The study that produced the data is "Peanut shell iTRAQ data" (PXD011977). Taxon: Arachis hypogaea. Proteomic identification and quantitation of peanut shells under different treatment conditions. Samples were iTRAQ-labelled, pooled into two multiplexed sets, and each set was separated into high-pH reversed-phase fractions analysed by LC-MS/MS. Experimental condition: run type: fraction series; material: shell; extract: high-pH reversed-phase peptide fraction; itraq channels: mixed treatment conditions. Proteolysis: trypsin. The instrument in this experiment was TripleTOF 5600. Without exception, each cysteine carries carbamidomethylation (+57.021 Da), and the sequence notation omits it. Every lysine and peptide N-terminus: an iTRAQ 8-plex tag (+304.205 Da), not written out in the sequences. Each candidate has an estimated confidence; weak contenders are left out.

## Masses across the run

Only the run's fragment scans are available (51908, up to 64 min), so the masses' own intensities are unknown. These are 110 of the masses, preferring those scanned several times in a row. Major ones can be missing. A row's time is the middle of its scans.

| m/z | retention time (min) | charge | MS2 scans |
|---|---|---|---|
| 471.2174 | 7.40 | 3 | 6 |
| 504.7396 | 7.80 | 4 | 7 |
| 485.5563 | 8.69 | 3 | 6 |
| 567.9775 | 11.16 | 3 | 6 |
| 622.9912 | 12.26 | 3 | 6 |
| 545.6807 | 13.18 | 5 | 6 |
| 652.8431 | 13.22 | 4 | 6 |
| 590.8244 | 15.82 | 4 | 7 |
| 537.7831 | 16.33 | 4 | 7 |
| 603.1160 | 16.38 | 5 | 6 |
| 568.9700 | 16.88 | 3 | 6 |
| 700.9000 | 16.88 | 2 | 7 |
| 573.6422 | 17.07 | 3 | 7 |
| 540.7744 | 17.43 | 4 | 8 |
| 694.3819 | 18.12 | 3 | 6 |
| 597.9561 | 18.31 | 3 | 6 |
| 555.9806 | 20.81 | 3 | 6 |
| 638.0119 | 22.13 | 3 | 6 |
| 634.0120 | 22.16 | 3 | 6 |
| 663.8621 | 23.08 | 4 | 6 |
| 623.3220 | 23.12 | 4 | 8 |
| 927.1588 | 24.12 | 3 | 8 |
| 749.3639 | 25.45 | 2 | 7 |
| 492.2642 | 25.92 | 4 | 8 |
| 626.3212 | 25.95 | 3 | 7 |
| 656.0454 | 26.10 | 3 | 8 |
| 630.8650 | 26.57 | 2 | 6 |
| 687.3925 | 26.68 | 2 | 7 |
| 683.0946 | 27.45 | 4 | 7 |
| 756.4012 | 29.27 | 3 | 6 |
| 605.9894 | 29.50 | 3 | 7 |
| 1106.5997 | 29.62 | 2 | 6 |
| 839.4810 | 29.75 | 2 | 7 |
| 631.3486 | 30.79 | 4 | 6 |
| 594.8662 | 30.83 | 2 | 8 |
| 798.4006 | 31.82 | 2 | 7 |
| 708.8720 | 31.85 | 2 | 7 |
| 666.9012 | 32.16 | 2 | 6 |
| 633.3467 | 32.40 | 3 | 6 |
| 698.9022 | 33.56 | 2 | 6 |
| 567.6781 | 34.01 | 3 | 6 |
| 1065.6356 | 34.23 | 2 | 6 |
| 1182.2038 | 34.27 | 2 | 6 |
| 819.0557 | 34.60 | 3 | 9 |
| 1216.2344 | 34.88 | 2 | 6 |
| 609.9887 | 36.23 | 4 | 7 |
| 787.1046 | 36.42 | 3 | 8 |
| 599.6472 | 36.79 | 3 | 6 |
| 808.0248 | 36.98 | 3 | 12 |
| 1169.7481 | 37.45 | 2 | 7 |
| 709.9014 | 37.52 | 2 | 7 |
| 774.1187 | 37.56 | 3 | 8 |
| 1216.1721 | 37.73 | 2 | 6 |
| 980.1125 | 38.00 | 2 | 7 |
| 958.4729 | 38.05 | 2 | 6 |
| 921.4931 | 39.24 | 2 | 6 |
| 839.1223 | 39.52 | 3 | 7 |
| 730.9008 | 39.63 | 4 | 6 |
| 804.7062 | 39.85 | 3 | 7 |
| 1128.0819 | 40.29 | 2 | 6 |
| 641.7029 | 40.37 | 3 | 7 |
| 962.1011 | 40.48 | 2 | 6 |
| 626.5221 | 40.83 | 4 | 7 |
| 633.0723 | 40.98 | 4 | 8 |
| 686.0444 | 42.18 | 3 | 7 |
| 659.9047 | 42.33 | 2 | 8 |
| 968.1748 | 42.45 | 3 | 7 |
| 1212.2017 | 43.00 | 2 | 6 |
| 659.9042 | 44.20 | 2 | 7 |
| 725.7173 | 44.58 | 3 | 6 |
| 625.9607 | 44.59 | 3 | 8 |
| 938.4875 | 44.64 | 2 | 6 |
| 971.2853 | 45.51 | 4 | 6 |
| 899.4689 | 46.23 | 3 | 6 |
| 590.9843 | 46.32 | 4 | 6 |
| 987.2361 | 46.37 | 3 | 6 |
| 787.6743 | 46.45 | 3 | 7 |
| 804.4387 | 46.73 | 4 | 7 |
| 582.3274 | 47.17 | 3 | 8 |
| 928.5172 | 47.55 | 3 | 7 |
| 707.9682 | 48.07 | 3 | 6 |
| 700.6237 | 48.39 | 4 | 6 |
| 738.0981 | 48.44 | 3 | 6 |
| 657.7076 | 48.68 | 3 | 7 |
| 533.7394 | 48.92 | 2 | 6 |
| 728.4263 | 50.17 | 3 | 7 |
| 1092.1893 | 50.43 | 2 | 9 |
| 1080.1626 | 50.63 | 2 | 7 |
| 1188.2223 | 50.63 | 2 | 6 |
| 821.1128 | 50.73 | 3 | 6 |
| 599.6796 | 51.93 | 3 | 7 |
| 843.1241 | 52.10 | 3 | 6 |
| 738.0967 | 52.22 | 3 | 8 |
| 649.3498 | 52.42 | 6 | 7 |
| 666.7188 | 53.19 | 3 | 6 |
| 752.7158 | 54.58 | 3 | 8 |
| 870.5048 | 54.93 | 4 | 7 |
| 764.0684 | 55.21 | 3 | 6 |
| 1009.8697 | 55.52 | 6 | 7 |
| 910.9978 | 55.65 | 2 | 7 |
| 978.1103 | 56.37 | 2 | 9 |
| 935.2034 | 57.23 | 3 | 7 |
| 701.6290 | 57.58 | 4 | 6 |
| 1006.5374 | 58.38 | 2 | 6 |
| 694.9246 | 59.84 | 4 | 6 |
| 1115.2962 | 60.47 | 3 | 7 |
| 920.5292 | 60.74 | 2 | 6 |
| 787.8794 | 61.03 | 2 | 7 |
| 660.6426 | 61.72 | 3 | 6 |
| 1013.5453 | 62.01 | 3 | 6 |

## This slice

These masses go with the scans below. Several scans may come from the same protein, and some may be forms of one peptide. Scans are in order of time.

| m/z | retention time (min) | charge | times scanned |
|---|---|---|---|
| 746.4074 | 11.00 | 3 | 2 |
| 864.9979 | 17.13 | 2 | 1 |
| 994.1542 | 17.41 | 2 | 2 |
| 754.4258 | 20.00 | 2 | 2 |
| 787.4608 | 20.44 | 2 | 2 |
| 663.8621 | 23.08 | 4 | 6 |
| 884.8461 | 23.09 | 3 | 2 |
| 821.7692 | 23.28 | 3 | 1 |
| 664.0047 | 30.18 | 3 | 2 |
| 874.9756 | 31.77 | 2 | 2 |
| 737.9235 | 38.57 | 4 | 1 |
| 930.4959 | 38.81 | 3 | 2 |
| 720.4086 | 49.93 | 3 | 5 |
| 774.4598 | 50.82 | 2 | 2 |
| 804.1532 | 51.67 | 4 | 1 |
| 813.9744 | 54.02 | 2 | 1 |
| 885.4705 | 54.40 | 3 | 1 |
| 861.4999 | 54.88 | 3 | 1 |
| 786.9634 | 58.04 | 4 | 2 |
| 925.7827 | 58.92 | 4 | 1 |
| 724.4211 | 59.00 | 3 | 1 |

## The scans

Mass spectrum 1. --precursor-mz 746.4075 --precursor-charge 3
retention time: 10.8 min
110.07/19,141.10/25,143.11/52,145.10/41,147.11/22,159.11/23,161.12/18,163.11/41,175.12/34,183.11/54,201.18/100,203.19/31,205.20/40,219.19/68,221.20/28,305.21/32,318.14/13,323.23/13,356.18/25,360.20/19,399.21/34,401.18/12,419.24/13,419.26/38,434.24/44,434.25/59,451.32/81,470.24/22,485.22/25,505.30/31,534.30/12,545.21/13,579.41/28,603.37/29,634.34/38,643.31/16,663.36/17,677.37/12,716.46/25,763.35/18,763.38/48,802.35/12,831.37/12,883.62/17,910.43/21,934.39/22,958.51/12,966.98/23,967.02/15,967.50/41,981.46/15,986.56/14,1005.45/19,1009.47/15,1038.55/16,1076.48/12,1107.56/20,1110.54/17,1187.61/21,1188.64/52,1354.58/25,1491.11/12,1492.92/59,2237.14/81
Ion assignments:
ion	m/z
y1 +K	451.32
y2 +K	883.62
b1 +E	434.25
b2 +A	505.30
b3 +E	634.34
b4 +E	763.38
b5 +F	910.43
b7 +AE	1110.54
b9 +ED	1354.58
cleaved tag	305.21
Leading candidate: EAEEFAEEDKK
Match confidence: near certain, 99%
Protein: Luminal-binding protein (Ahy_B03g064609, A0A444ZZY1)

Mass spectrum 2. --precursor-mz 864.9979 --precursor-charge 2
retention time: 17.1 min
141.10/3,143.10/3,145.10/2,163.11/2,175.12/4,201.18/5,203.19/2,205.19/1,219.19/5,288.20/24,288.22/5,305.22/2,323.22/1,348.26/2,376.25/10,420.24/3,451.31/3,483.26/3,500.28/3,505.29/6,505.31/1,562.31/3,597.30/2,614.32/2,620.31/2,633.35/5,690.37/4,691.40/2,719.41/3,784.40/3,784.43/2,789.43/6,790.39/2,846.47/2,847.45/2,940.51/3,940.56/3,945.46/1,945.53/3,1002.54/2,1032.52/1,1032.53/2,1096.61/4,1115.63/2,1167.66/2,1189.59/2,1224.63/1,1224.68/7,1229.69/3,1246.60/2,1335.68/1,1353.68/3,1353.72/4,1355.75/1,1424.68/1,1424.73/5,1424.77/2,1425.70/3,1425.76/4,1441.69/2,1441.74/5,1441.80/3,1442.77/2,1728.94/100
Ion assignments:
ion	m/z
y1 +R	175.12
y2 +I	288.20
y4 +PD	500.28
y5 +N	614.32
y7 +GI	784.43
y9 +GV	940.51
y11 +GV	1096.61
y12 +A	1167.66
y13 +G	1224.68
y14 +E	1353.72
b1 +A	376.25
b2 +E	505.29
b3 +G	562.31
b4 +A	633.35
b5 +G	690.37
b6 +V	789.43
b7 +G	846.47
b8 +V	945.53
b9 +G	1002.54
b10 +I	1115.63
b11 +N	1229.69
b13 +PD	1441.74
y4-17	483.26
y5-17	597.30
y14-18	1335.68
b13-17	1424.73
a1	348.26
parent	1728.94
Leading candidate: AEGAGVGVGINPDIR
Match confidence: near certain, 99%
Protein: CDGSH iron-sulfur domain-containing protein NEET (Ahy_A09g042415, A0A444XVY9)

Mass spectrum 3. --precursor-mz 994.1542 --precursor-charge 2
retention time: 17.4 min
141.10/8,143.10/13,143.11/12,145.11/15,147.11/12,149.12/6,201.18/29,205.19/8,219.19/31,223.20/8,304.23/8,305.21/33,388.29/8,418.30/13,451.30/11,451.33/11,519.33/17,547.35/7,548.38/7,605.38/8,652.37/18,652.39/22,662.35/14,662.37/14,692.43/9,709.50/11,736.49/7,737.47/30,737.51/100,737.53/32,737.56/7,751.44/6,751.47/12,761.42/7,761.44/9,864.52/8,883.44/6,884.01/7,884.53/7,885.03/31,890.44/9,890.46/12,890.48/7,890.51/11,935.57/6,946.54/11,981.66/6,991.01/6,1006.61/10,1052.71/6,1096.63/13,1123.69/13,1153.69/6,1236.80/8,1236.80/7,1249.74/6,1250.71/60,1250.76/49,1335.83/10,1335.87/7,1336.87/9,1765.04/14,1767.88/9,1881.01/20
Ion assignments: no ion series assigned
Leading candidate: unassigned

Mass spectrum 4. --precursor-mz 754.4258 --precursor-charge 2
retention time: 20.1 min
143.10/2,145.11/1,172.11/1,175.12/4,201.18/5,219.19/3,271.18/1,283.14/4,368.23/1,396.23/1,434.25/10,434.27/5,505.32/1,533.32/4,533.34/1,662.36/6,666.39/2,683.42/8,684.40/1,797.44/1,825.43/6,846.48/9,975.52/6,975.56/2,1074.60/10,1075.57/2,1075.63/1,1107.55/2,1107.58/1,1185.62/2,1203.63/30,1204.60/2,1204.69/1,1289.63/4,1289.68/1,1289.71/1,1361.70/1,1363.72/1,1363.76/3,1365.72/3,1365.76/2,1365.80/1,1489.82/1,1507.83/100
Ion assignments:
ion	m/z
y1 +R	175.12
y6	683.42
y7 +Y	846.48
y8 +E	975.52
y9 +V	1074.60
b1 +E	434.25
b2 +V	533.32
b3 +E	662.36
b4 +Y	825.43
b7 +PGQ	1107.55
y2-17	271.18
y6-17	666.39
b8-17	1203.63
a2	505.32
parent	1507.83
Leading candidate: EVEYPGQILR
Match confidence: near certain, 99%
Protein: 23 kDa subunit of oxygen evolving system of photosystem II (Ahy_A07g031437, A0A445C3V2)

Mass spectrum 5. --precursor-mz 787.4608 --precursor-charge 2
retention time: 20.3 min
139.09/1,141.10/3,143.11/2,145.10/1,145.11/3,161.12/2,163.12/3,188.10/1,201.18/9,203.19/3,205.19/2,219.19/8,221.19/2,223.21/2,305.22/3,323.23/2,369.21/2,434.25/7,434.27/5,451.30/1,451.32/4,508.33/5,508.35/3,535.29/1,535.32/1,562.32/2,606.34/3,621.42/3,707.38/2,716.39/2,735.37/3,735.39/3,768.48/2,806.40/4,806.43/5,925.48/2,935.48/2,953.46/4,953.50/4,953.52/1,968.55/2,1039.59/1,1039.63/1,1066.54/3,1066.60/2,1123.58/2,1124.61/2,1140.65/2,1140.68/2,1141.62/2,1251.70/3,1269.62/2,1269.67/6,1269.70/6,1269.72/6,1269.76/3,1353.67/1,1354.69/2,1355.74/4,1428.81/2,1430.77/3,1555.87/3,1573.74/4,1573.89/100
Ion assignments:
ion	m/z
y1 +K	451.32
y2 +G	508.33
y3 +L	621.42
y4 +F	768.48
y6 +EA	968.55
y7 +A	1039.59
y8 +T	1140.65
b1 +E	434.25
b3 +TA	606.34
b4 +E	735.39
b5 +A	806.43
b6 +F	953.50
b8 +LG	1123.58
y8-17^2	562.32
b6-18	935.48
parent	1573.89
Leading candidate: ETAEAFLGK
Match confidence: near certain, 99%
Protein: Luminal-binding protein (Ahy_B03g064609, A0A444ZZY1)

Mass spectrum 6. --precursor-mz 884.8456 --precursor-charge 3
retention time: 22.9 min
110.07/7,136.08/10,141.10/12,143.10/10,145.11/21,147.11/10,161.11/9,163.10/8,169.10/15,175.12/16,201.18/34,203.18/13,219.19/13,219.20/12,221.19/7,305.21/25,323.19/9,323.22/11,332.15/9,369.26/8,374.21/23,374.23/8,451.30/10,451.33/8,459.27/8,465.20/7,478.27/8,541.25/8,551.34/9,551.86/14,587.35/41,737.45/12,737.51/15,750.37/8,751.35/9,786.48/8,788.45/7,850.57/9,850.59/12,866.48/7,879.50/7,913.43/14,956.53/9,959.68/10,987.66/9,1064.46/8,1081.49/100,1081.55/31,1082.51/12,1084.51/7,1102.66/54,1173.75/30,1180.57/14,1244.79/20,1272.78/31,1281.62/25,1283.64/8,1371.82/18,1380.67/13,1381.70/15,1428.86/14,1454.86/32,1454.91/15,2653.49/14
Ion assignments:
ion	m/z
y1 +R	175.12
y3 +AQ	374.21
y6 +FND	750.37
y7 +Y	913.43
y9 +PA	1081.49
y9^2	541.25
y10 +V	1180.57
y11 +T	1281.62
y12 +V	1380.67
b1 +K	737.51
b1^2	369.26
b2 +I	850.59
b3 +H	987.66
b4 +D	1102.66
b5^2 +A	587.35
b6 +V	1272.78
b9^2 +VTV	786.48
y9-17	1064.46
b8-18	1454.91
a3	959.68
a6	1244.79
H immonium	110.07
Y immonium	136.08
cleaved tag	305.21
Leading candidate: KIHDAVVTVPAYFNDAQR
Match confidence: near certain, 99%
Protein: Luminal-binding protein (Ahy_B03g064609, A0A444ZZY1)

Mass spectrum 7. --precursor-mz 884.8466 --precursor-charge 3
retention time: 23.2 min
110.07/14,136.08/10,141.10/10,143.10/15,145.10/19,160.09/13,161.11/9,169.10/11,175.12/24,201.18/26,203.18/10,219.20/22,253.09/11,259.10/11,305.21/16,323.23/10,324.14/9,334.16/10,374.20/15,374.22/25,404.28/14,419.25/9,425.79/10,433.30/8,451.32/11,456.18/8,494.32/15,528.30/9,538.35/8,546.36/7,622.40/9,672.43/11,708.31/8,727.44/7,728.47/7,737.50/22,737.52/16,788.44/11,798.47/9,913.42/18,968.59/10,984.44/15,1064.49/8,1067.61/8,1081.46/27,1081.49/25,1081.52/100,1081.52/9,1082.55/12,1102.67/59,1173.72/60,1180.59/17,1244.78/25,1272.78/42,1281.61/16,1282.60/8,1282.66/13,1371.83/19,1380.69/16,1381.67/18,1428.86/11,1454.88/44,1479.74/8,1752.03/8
The same precursor as scan 6 and at about the same time. Recurring here: scan 6's b4, b6, y1, y3, y7, y10, y11 and y12.
Ion assignments:
ion	m/z
y1 +R	175.12
y3 +AQ	374.22
y7	913.42
y8 +A	984.44
y9 +P	1081.52
y10 +V	1180.59
y11 +T	1281.61
y12 +V	1380.69
y13 +V	1479.74
b1 +K	737.52
b2^2 +I	425.79
b3^2 +H	494.32
b4 +D	1102.67
b5 +A	1173.72
b6 +V	1272.78
y9-17	1064.49
b8-18	1454.88
internal PA-28	141.10
internal PA	169.10
Leading candidate: KIHDAVVTVPAYFNDAQR
Match confidence: near certain, 99%
Protein: Luminal-binding protein (Ahy_B03g064609, A0A444ZZY1)

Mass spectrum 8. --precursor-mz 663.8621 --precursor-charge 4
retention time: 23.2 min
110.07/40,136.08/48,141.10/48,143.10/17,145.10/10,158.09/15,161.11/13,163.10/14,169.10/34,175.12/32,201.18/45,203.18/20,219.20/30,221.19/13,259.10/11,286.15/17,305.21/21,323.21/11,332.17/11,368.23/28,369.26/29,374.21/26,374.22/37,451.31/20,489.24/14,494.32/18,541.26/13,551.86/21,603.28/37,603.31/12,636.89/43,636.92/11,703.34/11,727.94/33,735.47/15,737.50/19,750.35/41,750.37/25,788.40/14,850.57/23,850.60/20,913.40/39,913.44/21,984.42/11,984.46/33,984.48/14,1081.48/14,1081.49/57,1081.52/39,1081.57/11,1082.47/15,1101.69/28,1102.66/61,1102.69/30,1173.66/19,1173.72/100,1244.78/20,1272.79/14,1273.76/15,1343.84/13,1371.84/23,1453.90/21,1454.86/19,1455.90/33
The same neutral mass as scan 6, in a different charge state and at about the same time. The peaks in common include that scan's b1, b1^2, b2, b6, y1, y3, y6 and y9^2.
Ion assignments:
ion	m/z
y1 +R	175.12
y3 +AQ	374.21
y4 +D	489.24
y5 +N	603.28
y6 +F	750.35
y7 +Y	913.40
y8 +A	984.46
y9 +P	1081.52
y9^2	541.26
b1 +K	737.50
b1^2	369.26
b2 +I	850.60
b3^2 +H	494.32
b4 +D	1102.69
b4^3	368.23
b5 +A	1173.72
b6 +V	1272.79
b6^2	636.89
b7 +V	1371.84
y1-17	158.09
y2-17	286.15
b8-18	1454.86
b8-17	1455.90
b8-18^2	727.94
a6	1244.78
H immonium	110.07
Y immonium	136.08
cleaved tag	305.21
Leading candidate: KIHDAVVTVPAYFNDAQR
Match confidence: near certain, 99%
Protein: Luminal-binding protein (Ahy_B03g064609, A0A444ZZY1)

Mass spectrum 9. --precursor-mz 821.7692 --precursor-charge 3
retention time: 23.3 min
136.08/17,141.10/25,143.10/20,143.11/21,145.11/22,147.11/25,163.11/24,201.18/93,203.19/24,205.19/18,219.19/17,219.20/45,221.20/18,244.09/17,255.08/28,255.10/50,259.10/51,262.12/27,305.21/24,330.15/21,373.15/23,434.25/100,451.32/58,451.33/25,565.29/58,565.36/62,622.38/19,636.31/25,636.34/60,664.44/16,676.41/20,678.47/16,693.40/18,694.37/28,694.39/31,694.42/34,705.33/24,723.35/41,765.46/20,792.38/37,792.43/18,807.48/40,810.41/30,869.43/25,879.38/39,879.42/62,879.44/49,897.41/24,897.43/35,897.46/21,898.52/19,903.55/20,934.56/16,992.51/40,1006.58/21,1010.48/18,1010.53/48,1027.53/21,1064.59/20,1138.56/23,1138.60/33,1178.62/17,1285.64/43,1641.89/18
Ion assignments:
ion	m/z
y1 +K	451.32
y2 +N	565.36
y3 +E	694.39
y4 +L	807.48
y6 +EQ	1064.59
y7 +N	1178.62
b1 +E	434.25
b2 +M	565.29
b3 +A	636.34
b4 +S	723.35
b5 +S	810.41
b6 +S	897.43
b7 +L	1010.53
b8 +Q	1138.56
b9 +F	1285.64
b5-18	792.38
b6-18	879.42
b7-18	992.51
a6	869.43
internal NE	244.09
Leading candidate: EMASSSLQFNEQLENK
Match confidence: near certain, 99%
Protein: starch synthase (Ahy_A10g047675, A0A445B339)

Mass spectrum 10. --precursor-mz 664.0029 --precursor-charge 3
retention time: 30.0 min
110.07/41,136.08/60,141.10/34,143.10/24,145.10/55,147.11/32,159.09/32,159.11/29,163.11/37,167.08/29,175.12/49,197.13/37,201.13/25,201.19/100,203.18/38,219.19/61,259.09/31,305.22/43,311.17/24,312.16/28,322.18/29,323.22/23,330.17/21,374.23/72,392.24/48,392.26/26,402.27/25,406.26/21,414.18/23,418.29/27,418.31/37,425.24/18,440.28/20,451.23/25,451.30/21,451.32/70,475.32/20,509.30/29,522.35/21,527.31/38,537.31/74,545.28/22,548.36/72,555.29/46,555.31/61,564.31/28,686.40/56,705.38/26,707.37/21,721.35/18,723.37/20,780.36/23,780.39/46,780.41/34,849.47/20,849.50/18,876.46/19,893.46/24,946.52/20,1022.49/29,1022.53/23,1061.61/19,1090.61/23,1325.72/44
Ion assignments:
ion	m/z
y1 +R	175.12
y3 +EF	451.23
y4 +L	564.31
y6 +DT	780.39
y7 +L	893.46
y8 +E	1022.53
b1 +S	392.24
b2 +Y	555.31
b2-18	537.31
a2	527.31
Y immonium	136.08
Leading candidate: SYPSTQELDTLEFR
Match confidence: near certain, 99%
Protein: SURF1-like protein (Ahy_A05g022808, A0A445D1K8)

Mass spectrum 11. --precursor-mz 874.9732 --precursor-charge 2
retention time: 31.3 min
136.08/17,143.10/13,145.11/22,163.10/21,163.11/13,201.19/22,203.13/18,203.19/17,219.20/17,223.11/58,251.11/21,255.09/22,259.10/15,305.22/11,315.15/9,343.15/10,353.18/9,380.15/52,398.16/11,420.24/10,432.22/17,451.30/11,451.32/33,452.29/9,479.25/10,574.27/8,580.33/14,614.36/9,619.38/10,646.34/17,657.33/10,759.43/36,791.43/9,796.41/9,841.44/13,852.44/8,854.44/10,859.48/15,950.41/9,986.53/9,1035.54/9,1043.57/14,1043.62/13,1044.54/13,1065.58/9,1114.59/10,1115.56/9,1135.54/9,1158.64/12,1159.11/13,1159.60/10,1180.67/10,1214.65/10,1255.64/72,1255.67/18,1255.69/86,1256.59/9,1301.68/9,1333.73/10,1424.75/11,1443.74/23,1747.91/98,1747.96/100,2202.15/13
Ion assignments: no ion series assigned
Leading candidate: none found

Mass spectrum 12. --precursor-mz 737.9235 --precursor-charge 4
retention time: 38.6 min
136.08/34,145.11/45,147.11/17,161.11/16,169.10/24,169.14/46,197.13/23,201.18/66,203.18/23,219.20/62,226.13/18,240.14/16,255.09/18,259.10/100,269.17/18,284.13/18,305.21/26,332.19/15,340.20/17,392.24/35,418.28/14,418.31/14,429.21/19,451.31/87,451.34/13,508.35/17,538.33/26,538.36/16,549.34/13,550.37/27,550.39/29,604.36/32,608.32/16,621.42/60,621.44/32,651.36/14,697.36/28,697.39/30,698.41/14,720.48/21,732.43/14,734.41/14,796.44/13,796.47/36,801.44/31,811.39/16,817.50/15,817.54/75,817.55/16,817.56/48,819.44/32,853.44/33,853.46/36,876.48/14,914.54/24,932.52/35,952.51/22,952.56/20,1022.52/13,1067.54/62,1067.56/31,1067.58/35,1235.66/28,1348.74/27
Ion assignments:
ion	m/z
y1 +K	451.31
y2 +V	550.39
y3 +A	621.42
y4 +V	720.48
y5 +P	817.54
b1 +S	392.24
b4 +FSA	697.39
b5 +V	796.44
b6 +G	853.46
b8 +VD	1067.56
b10 +PA	1235.66
b11 +I	1348.74
internal PAA	240.14
internal DPA	284.13
internal PAIM[Oxidation]	429.21
cleaved tag	305.21
Leading candidate: SFSAVGVDPAIM[Oxidation]GVGPAAAIPVAVK
Match confidence: near certain, 99%
Protein: acetyl-CoA C-acyltransferase (PKT, A0A0R4UXQ1)

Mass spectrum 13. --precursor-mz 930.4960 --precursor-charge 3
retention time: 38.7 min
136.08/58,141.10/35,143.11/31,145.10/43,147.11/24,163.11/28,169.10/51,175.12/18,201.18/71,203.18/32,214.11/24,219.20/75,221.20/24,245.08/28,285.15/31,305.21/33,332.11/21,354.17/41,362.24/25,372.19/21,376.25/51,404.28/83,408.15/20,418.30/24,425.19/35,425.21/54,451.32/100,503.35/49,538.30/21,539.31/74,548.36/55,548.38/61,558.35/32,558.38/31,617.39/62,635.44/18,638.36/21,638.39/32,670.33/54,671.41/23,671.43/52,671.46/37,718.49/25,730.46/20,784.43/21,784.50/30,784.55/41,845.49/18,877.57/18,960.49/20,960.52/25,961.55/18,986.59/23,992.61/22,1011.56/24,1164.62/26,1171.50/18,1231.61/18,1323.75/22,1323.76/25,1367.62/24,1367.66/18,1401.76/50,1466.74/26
Ion assignments:
ion	m/z
y1 +K	451.32
y3 +AL	635.44
y5 +EL	877.57
y6 +D	992.61
y9 +PAY	1323.75
b1 +V	404.28
b2 +V	503.35
b3 +N	617.39
b4 +I	730.46
b5 +D	845.49
b6 +D	960.52
b9 +YED	1367.66
b10 +V	1466.74
Y immonium	136.08
cleaved tag	305.21
Leading candidate: VVNIDDYEDVPAYDELALK
Match confidence: near certain, 99%
Protein: a variant or close relative of Cysteine proteinase (Ahy_B06g085984, A0A444YW80)

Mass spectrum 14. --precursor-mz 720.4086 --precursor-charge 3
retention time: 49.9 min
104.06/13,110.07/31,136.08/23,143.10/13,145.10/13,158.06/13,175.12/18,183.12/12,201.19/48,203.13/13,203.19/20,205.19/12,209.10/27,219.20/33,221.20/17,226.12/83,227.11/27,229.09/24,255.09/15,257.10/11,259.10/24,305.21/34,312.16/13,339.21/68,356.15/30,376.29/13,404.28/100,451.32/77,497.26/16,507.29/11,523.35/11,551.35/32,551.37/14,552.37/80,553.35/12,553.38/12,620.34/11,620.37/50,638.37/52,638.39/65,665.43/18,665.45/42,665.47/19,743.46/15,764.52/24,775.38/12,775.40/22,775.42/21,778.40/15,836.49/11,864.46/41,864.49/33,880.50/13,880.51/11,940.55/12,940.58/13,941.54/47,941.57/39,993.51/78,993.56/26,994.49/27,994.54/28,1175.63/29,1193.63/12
Ion assignments:
ion	m/z
y1 +K	451.32
y2 +T	552.37
y3 +L	665.45
y4 +V	764.52
b1 +V	404.28
b2 +F	551.35
b3 +S	638.39
b5 +PE	864.49
b6 +E	993.51
b8 +IS	1193.63
b3-18	620.37
b8-18	1175.63
a1	376.29
a2	523.35
a5	836.49
M immonium	104.06
cleaved tag	305.21
Leading candidate: VFSPEEISAMVLTK
Match confidence: near certain, 99%
Protein: Luminal-binding protein (Ahy_B03g064609, A0A444ZZY1)

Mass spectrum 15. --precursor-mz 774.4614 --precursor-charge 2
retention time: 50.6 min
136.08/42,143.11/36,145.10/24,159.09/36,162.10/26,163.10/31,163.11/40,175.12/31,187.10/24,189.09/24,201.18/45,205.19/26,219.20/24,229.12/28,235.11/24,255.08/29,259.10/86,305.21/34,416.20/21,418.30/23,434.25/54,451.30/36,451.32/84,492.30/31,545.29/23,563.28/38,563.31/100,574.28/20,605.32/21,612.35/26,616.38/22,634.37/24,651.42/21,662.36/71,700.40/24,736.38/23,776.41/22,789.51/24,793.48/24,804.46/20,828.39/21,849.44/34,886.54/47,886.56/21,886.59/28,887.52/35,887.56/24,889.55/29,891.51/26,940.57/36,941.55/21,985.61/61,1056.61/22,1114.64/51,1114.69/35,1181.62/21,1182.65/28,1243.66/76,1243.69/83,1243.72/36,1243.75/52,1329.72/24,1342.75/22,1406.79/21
Ion assignments:
ion	m/z
y1 +R	175.12
y4 +FIG	492.30
y7 +ILA	789.51
y8 +P	886.56
y9 +V	985.61
y10 +E	1114.64
b1 +E	434.25
b3 +EV	662.36
b7	1056.61
b2-18	545.29
a3	634.37
cleaved tag	305.21
y8 M+1	887.56
Leading candidate: EEVPILAFIGR
Match confidence: near certain, 99%
Protein: starch synthase (Ahy_A10g047675, A0A445B339)

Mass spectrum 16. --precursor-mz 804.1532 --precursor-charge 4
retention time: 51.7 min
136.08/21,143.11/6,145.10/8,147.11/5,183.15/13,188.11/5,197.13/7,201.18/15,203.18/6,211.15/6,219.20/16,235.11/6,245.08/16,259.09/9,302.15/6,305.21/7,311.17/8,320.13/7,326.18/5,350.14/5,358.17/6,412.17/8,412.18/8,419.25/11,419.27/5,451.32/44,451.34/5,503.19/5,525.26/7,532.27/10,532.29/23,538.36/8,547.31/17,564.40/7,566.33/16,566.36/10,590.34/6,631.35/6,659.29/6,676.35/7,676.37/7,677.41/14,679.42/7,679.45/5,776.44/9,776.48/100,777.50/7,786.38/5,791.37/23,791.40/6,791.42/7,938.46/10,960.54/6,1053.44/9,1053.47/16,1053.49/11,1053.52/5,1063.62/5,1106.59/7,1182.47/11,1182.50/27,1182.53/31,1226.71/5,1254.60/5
Ion assignments:
ion	m/z
y1 +K	451.32
y2 +D	566.36
y4 +PL	776.48
y7 +SSL	1063.62
y8 +Y	1226.71
b1 +N	419.25
b2 +Q	547.31
b3 +E	676.35
b4 +D	791.40
b5 +F	938.46
b6 +D	1053.49
b7 +E	1182.53
internal FSD	350.14
internal DEL	358.17
Y immonium	136.08
Leading candidate: NQEDFDEFSDVDELYSSLPLDK
Match confidence: near certain, 99%
Protein: CCR4-NOT transcription complex subunit (Ahy_A01g000153, A0A445EJJ1)

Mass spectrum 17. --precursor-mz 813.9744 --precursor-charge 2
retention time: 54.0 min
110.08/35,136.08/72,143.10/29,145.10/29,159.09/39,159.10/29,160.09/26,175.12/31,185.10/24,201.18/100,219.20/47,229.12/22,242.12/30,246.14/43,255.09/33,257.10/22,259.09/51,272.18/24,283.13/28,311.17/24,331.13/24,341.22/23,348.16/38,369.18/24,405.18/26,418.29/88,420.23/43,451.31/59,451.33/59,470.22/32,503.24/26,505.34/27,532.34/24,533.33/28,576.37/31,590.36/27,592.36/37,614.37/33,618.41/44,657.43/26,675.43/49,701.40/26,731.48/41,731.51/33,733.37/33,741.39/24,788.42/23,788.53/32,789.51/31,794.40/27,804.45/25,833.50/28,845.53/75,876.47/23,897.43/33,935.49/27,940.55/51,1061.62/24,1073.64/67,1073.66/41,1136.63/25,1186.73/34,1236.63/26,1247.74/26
Ion assignments:
ion	m/z
y2 +TY	283.13
b1 +L	418.29
b3 +GT	576.37
b4 +V	675.43
b5 +I	788.53
b6 +G	845.53
b8 +ID	1073.66
b9 +L	1186.73
b4-18	657.43
Y immonium	136.08
Leading candidate: LGTVIGIDLGTTY
Match confidence: near certain, 99%
Protein: Luminal-binding protein (Ahy_B03g064609, A0A444ZZY1)

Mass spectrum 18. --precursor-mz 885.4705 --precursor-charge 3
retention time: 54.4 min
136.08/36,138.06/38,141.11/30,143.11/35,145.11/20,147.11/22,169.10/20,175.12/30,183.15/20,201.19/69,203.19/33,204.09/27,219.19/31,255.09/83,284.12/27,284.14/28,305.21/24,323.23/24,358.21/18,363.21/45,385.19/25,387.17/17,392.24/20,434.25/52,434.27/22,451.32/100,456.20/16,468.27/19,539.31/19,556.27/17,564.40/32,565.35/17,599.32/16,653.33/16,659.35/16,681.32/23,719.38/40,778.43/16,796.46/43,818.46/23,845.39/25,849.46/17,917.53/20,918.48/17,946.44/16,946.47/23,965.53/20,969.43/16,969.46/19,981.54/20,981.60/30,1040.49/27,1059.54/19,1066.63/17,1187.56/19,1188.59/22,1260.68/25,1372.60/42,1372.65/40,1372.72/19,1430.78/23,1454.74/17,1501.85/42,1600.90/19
Ion assignments:
ion	m/z
y1 +R	175.12
y6	845.39
y7 +T	946.44
y8 +L	1059.54
y9 +E	1188.59
y11 +PS	1372.65
b1 +E	434.25
b5	796.46
b5-18	778.43
cleaved tag	305.21
Leading candidate: EPPPAPLFEPSELTSWSFYR
Match confidence: very likely, 90%
Protein: Aquaporin (Ahy_B07g087877, A0A444YD85)

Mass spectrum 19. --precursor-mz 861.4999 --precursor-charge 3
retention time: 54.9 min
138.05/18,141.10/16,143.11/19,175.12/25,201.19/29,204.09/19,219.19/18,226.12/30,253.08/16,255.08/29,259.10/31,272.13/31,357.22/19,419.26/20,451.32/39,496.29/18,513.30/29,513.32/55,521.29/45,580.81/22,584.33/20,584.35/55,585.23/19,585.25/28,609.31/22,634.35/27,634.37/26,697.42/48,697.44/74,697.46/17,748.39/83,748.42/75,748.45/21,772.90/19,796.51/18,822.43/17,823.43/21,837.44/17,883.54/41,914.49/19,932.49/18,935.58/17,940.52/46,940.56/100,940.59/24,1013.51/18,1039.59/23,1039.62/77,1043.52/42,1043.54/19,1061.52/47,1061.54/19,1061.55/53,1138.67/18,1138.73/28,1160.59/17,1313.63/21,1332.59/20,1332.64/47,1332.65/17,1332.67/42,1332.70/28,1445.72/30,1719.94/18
Ion assignments:
ion	m/z
y1 +R	175.12
y5	513.32
y6 +A	584.35
y7 +L	697.44
y8 +V	796.51
y9 +S	883.54
y10 +G	940.56
y11 +V	1039.62
y5-17	496.29
b6-17	914.49
b7-17	1043.52
internal VGD	272.13
internal GSVL	357.22
internal PSEVGD	585.25
Leading candidate: TNLNPSEVGDIVVGSVLAPGALR
Match confidence: very likely, 85%
Could also be: another sequence or form [long shot, 15%]
Protein: acetyl-CoA C-acyltransferase (PKT, A0A0R4UXQ1)

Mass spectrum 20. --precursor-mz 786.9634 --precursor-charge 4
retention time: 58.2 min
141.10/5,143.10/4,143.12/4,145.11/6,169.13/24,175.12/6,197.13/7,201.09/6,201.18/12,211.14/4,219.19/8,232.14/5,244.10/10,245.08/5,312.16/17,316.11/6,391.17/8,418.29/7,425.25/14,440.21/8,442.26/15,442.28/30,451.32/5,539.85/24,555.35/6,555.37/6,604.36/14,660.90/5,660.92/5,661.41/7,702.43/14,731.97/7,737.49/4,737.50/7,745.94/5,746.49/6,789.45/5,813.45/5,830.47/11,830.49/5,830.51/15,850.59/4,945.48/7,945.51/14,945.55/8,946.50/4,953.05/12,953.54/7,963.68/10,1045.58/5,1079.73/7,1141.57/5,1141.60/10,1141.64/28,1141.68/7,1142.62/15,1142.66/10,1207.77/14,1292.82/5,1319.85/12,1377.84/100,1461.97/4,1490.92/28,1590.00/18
Ion assignments:
ion	m/z
y1 +R	175.12
y2 +G	232.14
y4 +PL	442.28
y5 +L	555.35
y6 +F	702.43
y7 +Q	830.49
y8 +D	945.51
y10 +PV	1141.64
b1 +K	737.50
b2 +L	850.59
b3 +L	963.68
b4^2 +D	539.85
b5 +E	1207.77
b6^2 +L	660.92
b7 +G	1377.84
b8 +I	1490.92
b9 +V	1590.00
b12^2 +AED	953.05
y4-17	425.25
y7-17	813.45
internal LP	211.14
internal DE	245.08
internal AED	316.11
internal PVDQ	440.21
Leading candidate: KLLDELGIVAEDVPVDQFLPLGR
Match confidence: near certain, 99%
Protein: isopentenyl-diphosphate Delta-isomerase (Ahy_B04g073671, A0A444ZR15)

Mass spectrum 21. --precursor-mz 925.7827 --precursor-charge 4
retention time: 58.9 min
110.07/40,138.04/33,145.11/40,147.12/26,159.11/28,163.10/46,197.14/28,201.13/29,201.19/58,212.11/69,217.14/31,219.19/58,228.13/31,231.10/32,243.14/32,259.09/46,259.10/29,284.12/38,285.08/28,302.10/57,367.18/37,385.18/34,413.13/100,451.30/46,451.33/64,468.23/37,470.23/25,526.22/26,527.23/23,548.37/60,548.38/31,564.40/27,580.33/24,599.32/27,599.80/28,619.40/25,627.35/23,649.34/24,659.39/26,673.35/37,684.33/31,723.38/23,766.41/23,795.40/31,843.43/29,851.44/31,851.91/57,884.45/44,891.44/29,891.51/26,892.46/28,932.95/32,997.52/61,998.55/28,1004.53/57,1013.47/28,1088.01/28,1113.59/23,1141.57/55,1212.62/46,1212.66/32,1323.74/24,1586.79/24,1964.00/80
Ion assignments:
ion	m/z
y1 +K	451.33
y2 +P	548.37
y5 +DVE	891.51
b5	891.44
b6 +I	1004.53
b7 +H	1141.57
b8 +A	1212.62
b11 +LFN	1586.79
b12^2 +D	851.44
b13^2 +Y	932.95
b14 +V	1964.00
a7	1113.59
H immonium	110.07
Leading candidate: ENDLDIHALFNDYVPNPVLVIIDVEPK
Match confidence: very likely, 90%
Protein: MPN domain-containing protein (Ahy_A07g031978, A0A444YD60)

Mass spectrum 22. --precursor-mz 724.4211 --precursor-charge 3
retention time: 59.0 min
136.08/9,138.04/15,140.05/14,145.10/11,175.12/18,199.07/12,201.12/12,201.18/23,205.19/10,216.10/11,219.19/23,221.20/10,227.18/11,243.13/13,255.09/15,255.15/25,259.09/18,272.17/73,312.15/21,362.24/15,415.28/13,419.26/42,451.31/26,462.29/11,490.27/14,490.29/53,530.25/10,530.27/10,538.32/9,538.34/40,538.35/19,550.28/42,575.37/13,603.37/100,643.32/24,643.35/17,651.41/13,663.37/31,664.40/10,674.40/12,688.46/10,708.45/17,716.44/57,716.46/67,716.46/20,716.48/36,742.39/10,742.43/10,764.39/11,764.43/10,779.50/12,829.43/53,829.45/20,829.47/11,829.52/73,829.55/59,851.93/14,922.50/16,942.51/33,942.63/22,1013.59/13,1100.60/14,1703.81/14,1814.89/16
Ion assignments:
ion	m/z
y1 +R	175.12
y2 +P	272.17
y4 +EE	530.27
y5 +I	643.35
y7 +SV	829.45
y8 +I	942.51
y10 +SA	1100.60
b1 +G	362.24
b2 +Q	490.29
b3 +L	603.37
b4 +L	716.46
b5 +L	829.55
b6 +L	942.63
y2-17	255.15
Leading candidate: GQLLLLESAISVIEEPR
Match confidence: near certain, 99%
Protein: Glycosyl transferase family 1 domain-containing protein (Ahy_A07g037369, A0A445CIJ0)

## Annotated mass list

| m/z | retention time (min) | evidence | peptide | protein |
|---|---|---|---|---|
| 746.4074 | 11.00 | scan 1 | EAEEFAEEDKK | Luminal-binding protein (A0A444ZZY1) |
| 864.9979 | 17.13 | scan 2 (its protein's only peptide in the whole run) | AEGAGVGVGINPDIR | CDGSH iron-sulfur domain-containing protein NEET (A0A444XVY9) (rests on one peptide) |
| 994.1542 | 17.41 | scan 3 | unassigned | - |
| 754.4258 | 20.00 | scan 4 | EVEYPGQILR | 23 kDa subunit of oxygen evolving system of photosystem II (A0A445C3V2) |
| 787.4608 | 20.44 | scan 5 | ETAEAFLGK | Luminal-binding protein (A0A444ZZY1) |
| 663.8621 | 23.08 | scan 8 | KIHDAVVTVPAYFNDAQR | Luminal-binding protein (A0A444ZZY1) |
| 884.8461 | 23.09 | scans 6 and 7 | KIHDAVVTVPAYFNDAQR | Luminal-binding protein (A0A444ZZY1) |
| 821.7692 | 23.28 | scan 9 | EMASSSLQFNEQLENK | starch synthase (A0A445B339) |
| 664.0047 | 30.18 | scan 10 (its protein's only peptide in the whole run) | SYPSTQELDTLEFR | SURF1-like protein (A0A445D1K8) (rests on one peptide) |
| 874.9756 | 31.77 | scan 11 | unassigned | - |
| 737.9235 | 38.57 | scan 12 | SFSAVGVDPAIM[Oxidation]GVGPAAAIPVAVK | PKT |
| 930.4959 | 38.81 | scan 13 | VVNIDDYEDVPAYDELALK | a variant or close relative of Cysteine proteinase (A0A444YW80) |
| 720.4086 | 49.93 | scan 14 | VFSPEEISAMVLTK | Luminal-binding protein (A0A444ZZY1) |
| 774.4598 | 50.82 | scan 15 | EEVPILAFIGR | starch synthase (A0A445B339) |
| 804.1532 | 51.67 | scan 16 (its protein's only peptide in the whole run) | NQEDFDEFSDVDELYSSLPLDK | CCR4-NOT transcription complex subunit (A0A445EJJ1) (rests on one peptide) |
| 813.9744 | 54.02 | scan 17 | LGTVIGIDLGTTY | Luminal-binding protein (A0A444ZZY1) |
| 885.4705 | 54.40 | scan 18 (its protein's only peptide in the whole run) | EPPPAPLFEPSELTSWSFYR | Aquaporin (A0A444YD85) (rests on one peptide) |
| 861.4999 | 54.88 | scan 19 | TNLNPSEVGDIVVGSVLAPGALR | PKT |
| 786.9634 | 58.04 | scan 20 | KLLDELGIVAEDVPVDQFLPLGR | isopentenyl-diphosphate Delta-isomerase (A0A444ZR15) |
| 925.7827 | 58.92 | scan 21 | ENDLDIHALFNDYVPNPVLVIIDVEPK | MPN domain-containing protein (A0A444YD60) |
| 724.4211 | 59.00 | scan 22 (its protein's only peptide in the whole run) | GQLLLLESAISVIEEPR | Glycosyl transferase family 1 domain-containing protein (A0A445CIJ0) (rests on one peptide) |

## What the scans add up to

- Scans 1, 5, 6, 7, 8, 14 and 17: 5 peptides of Luminal-binding protein (Ahy_B03g064609, A0A444ZZY1). These scans cover residues 34-46, 145-158, 161-187 and 552-562 of its 668 residues.
- Scans 9 and 15: 2 peptides of starch synthase (Ahy_A10g047675, A0A445B339). These scans cover residues 192-207 and 571-581 of its 759 residues.
- Scans 12 and 19: 2 peptides of acetyl-CoA C-acyltransferase (PKT, A0A0R4UXQ1). These scans cover residues 91-113 and 323-347 of its 463 residues.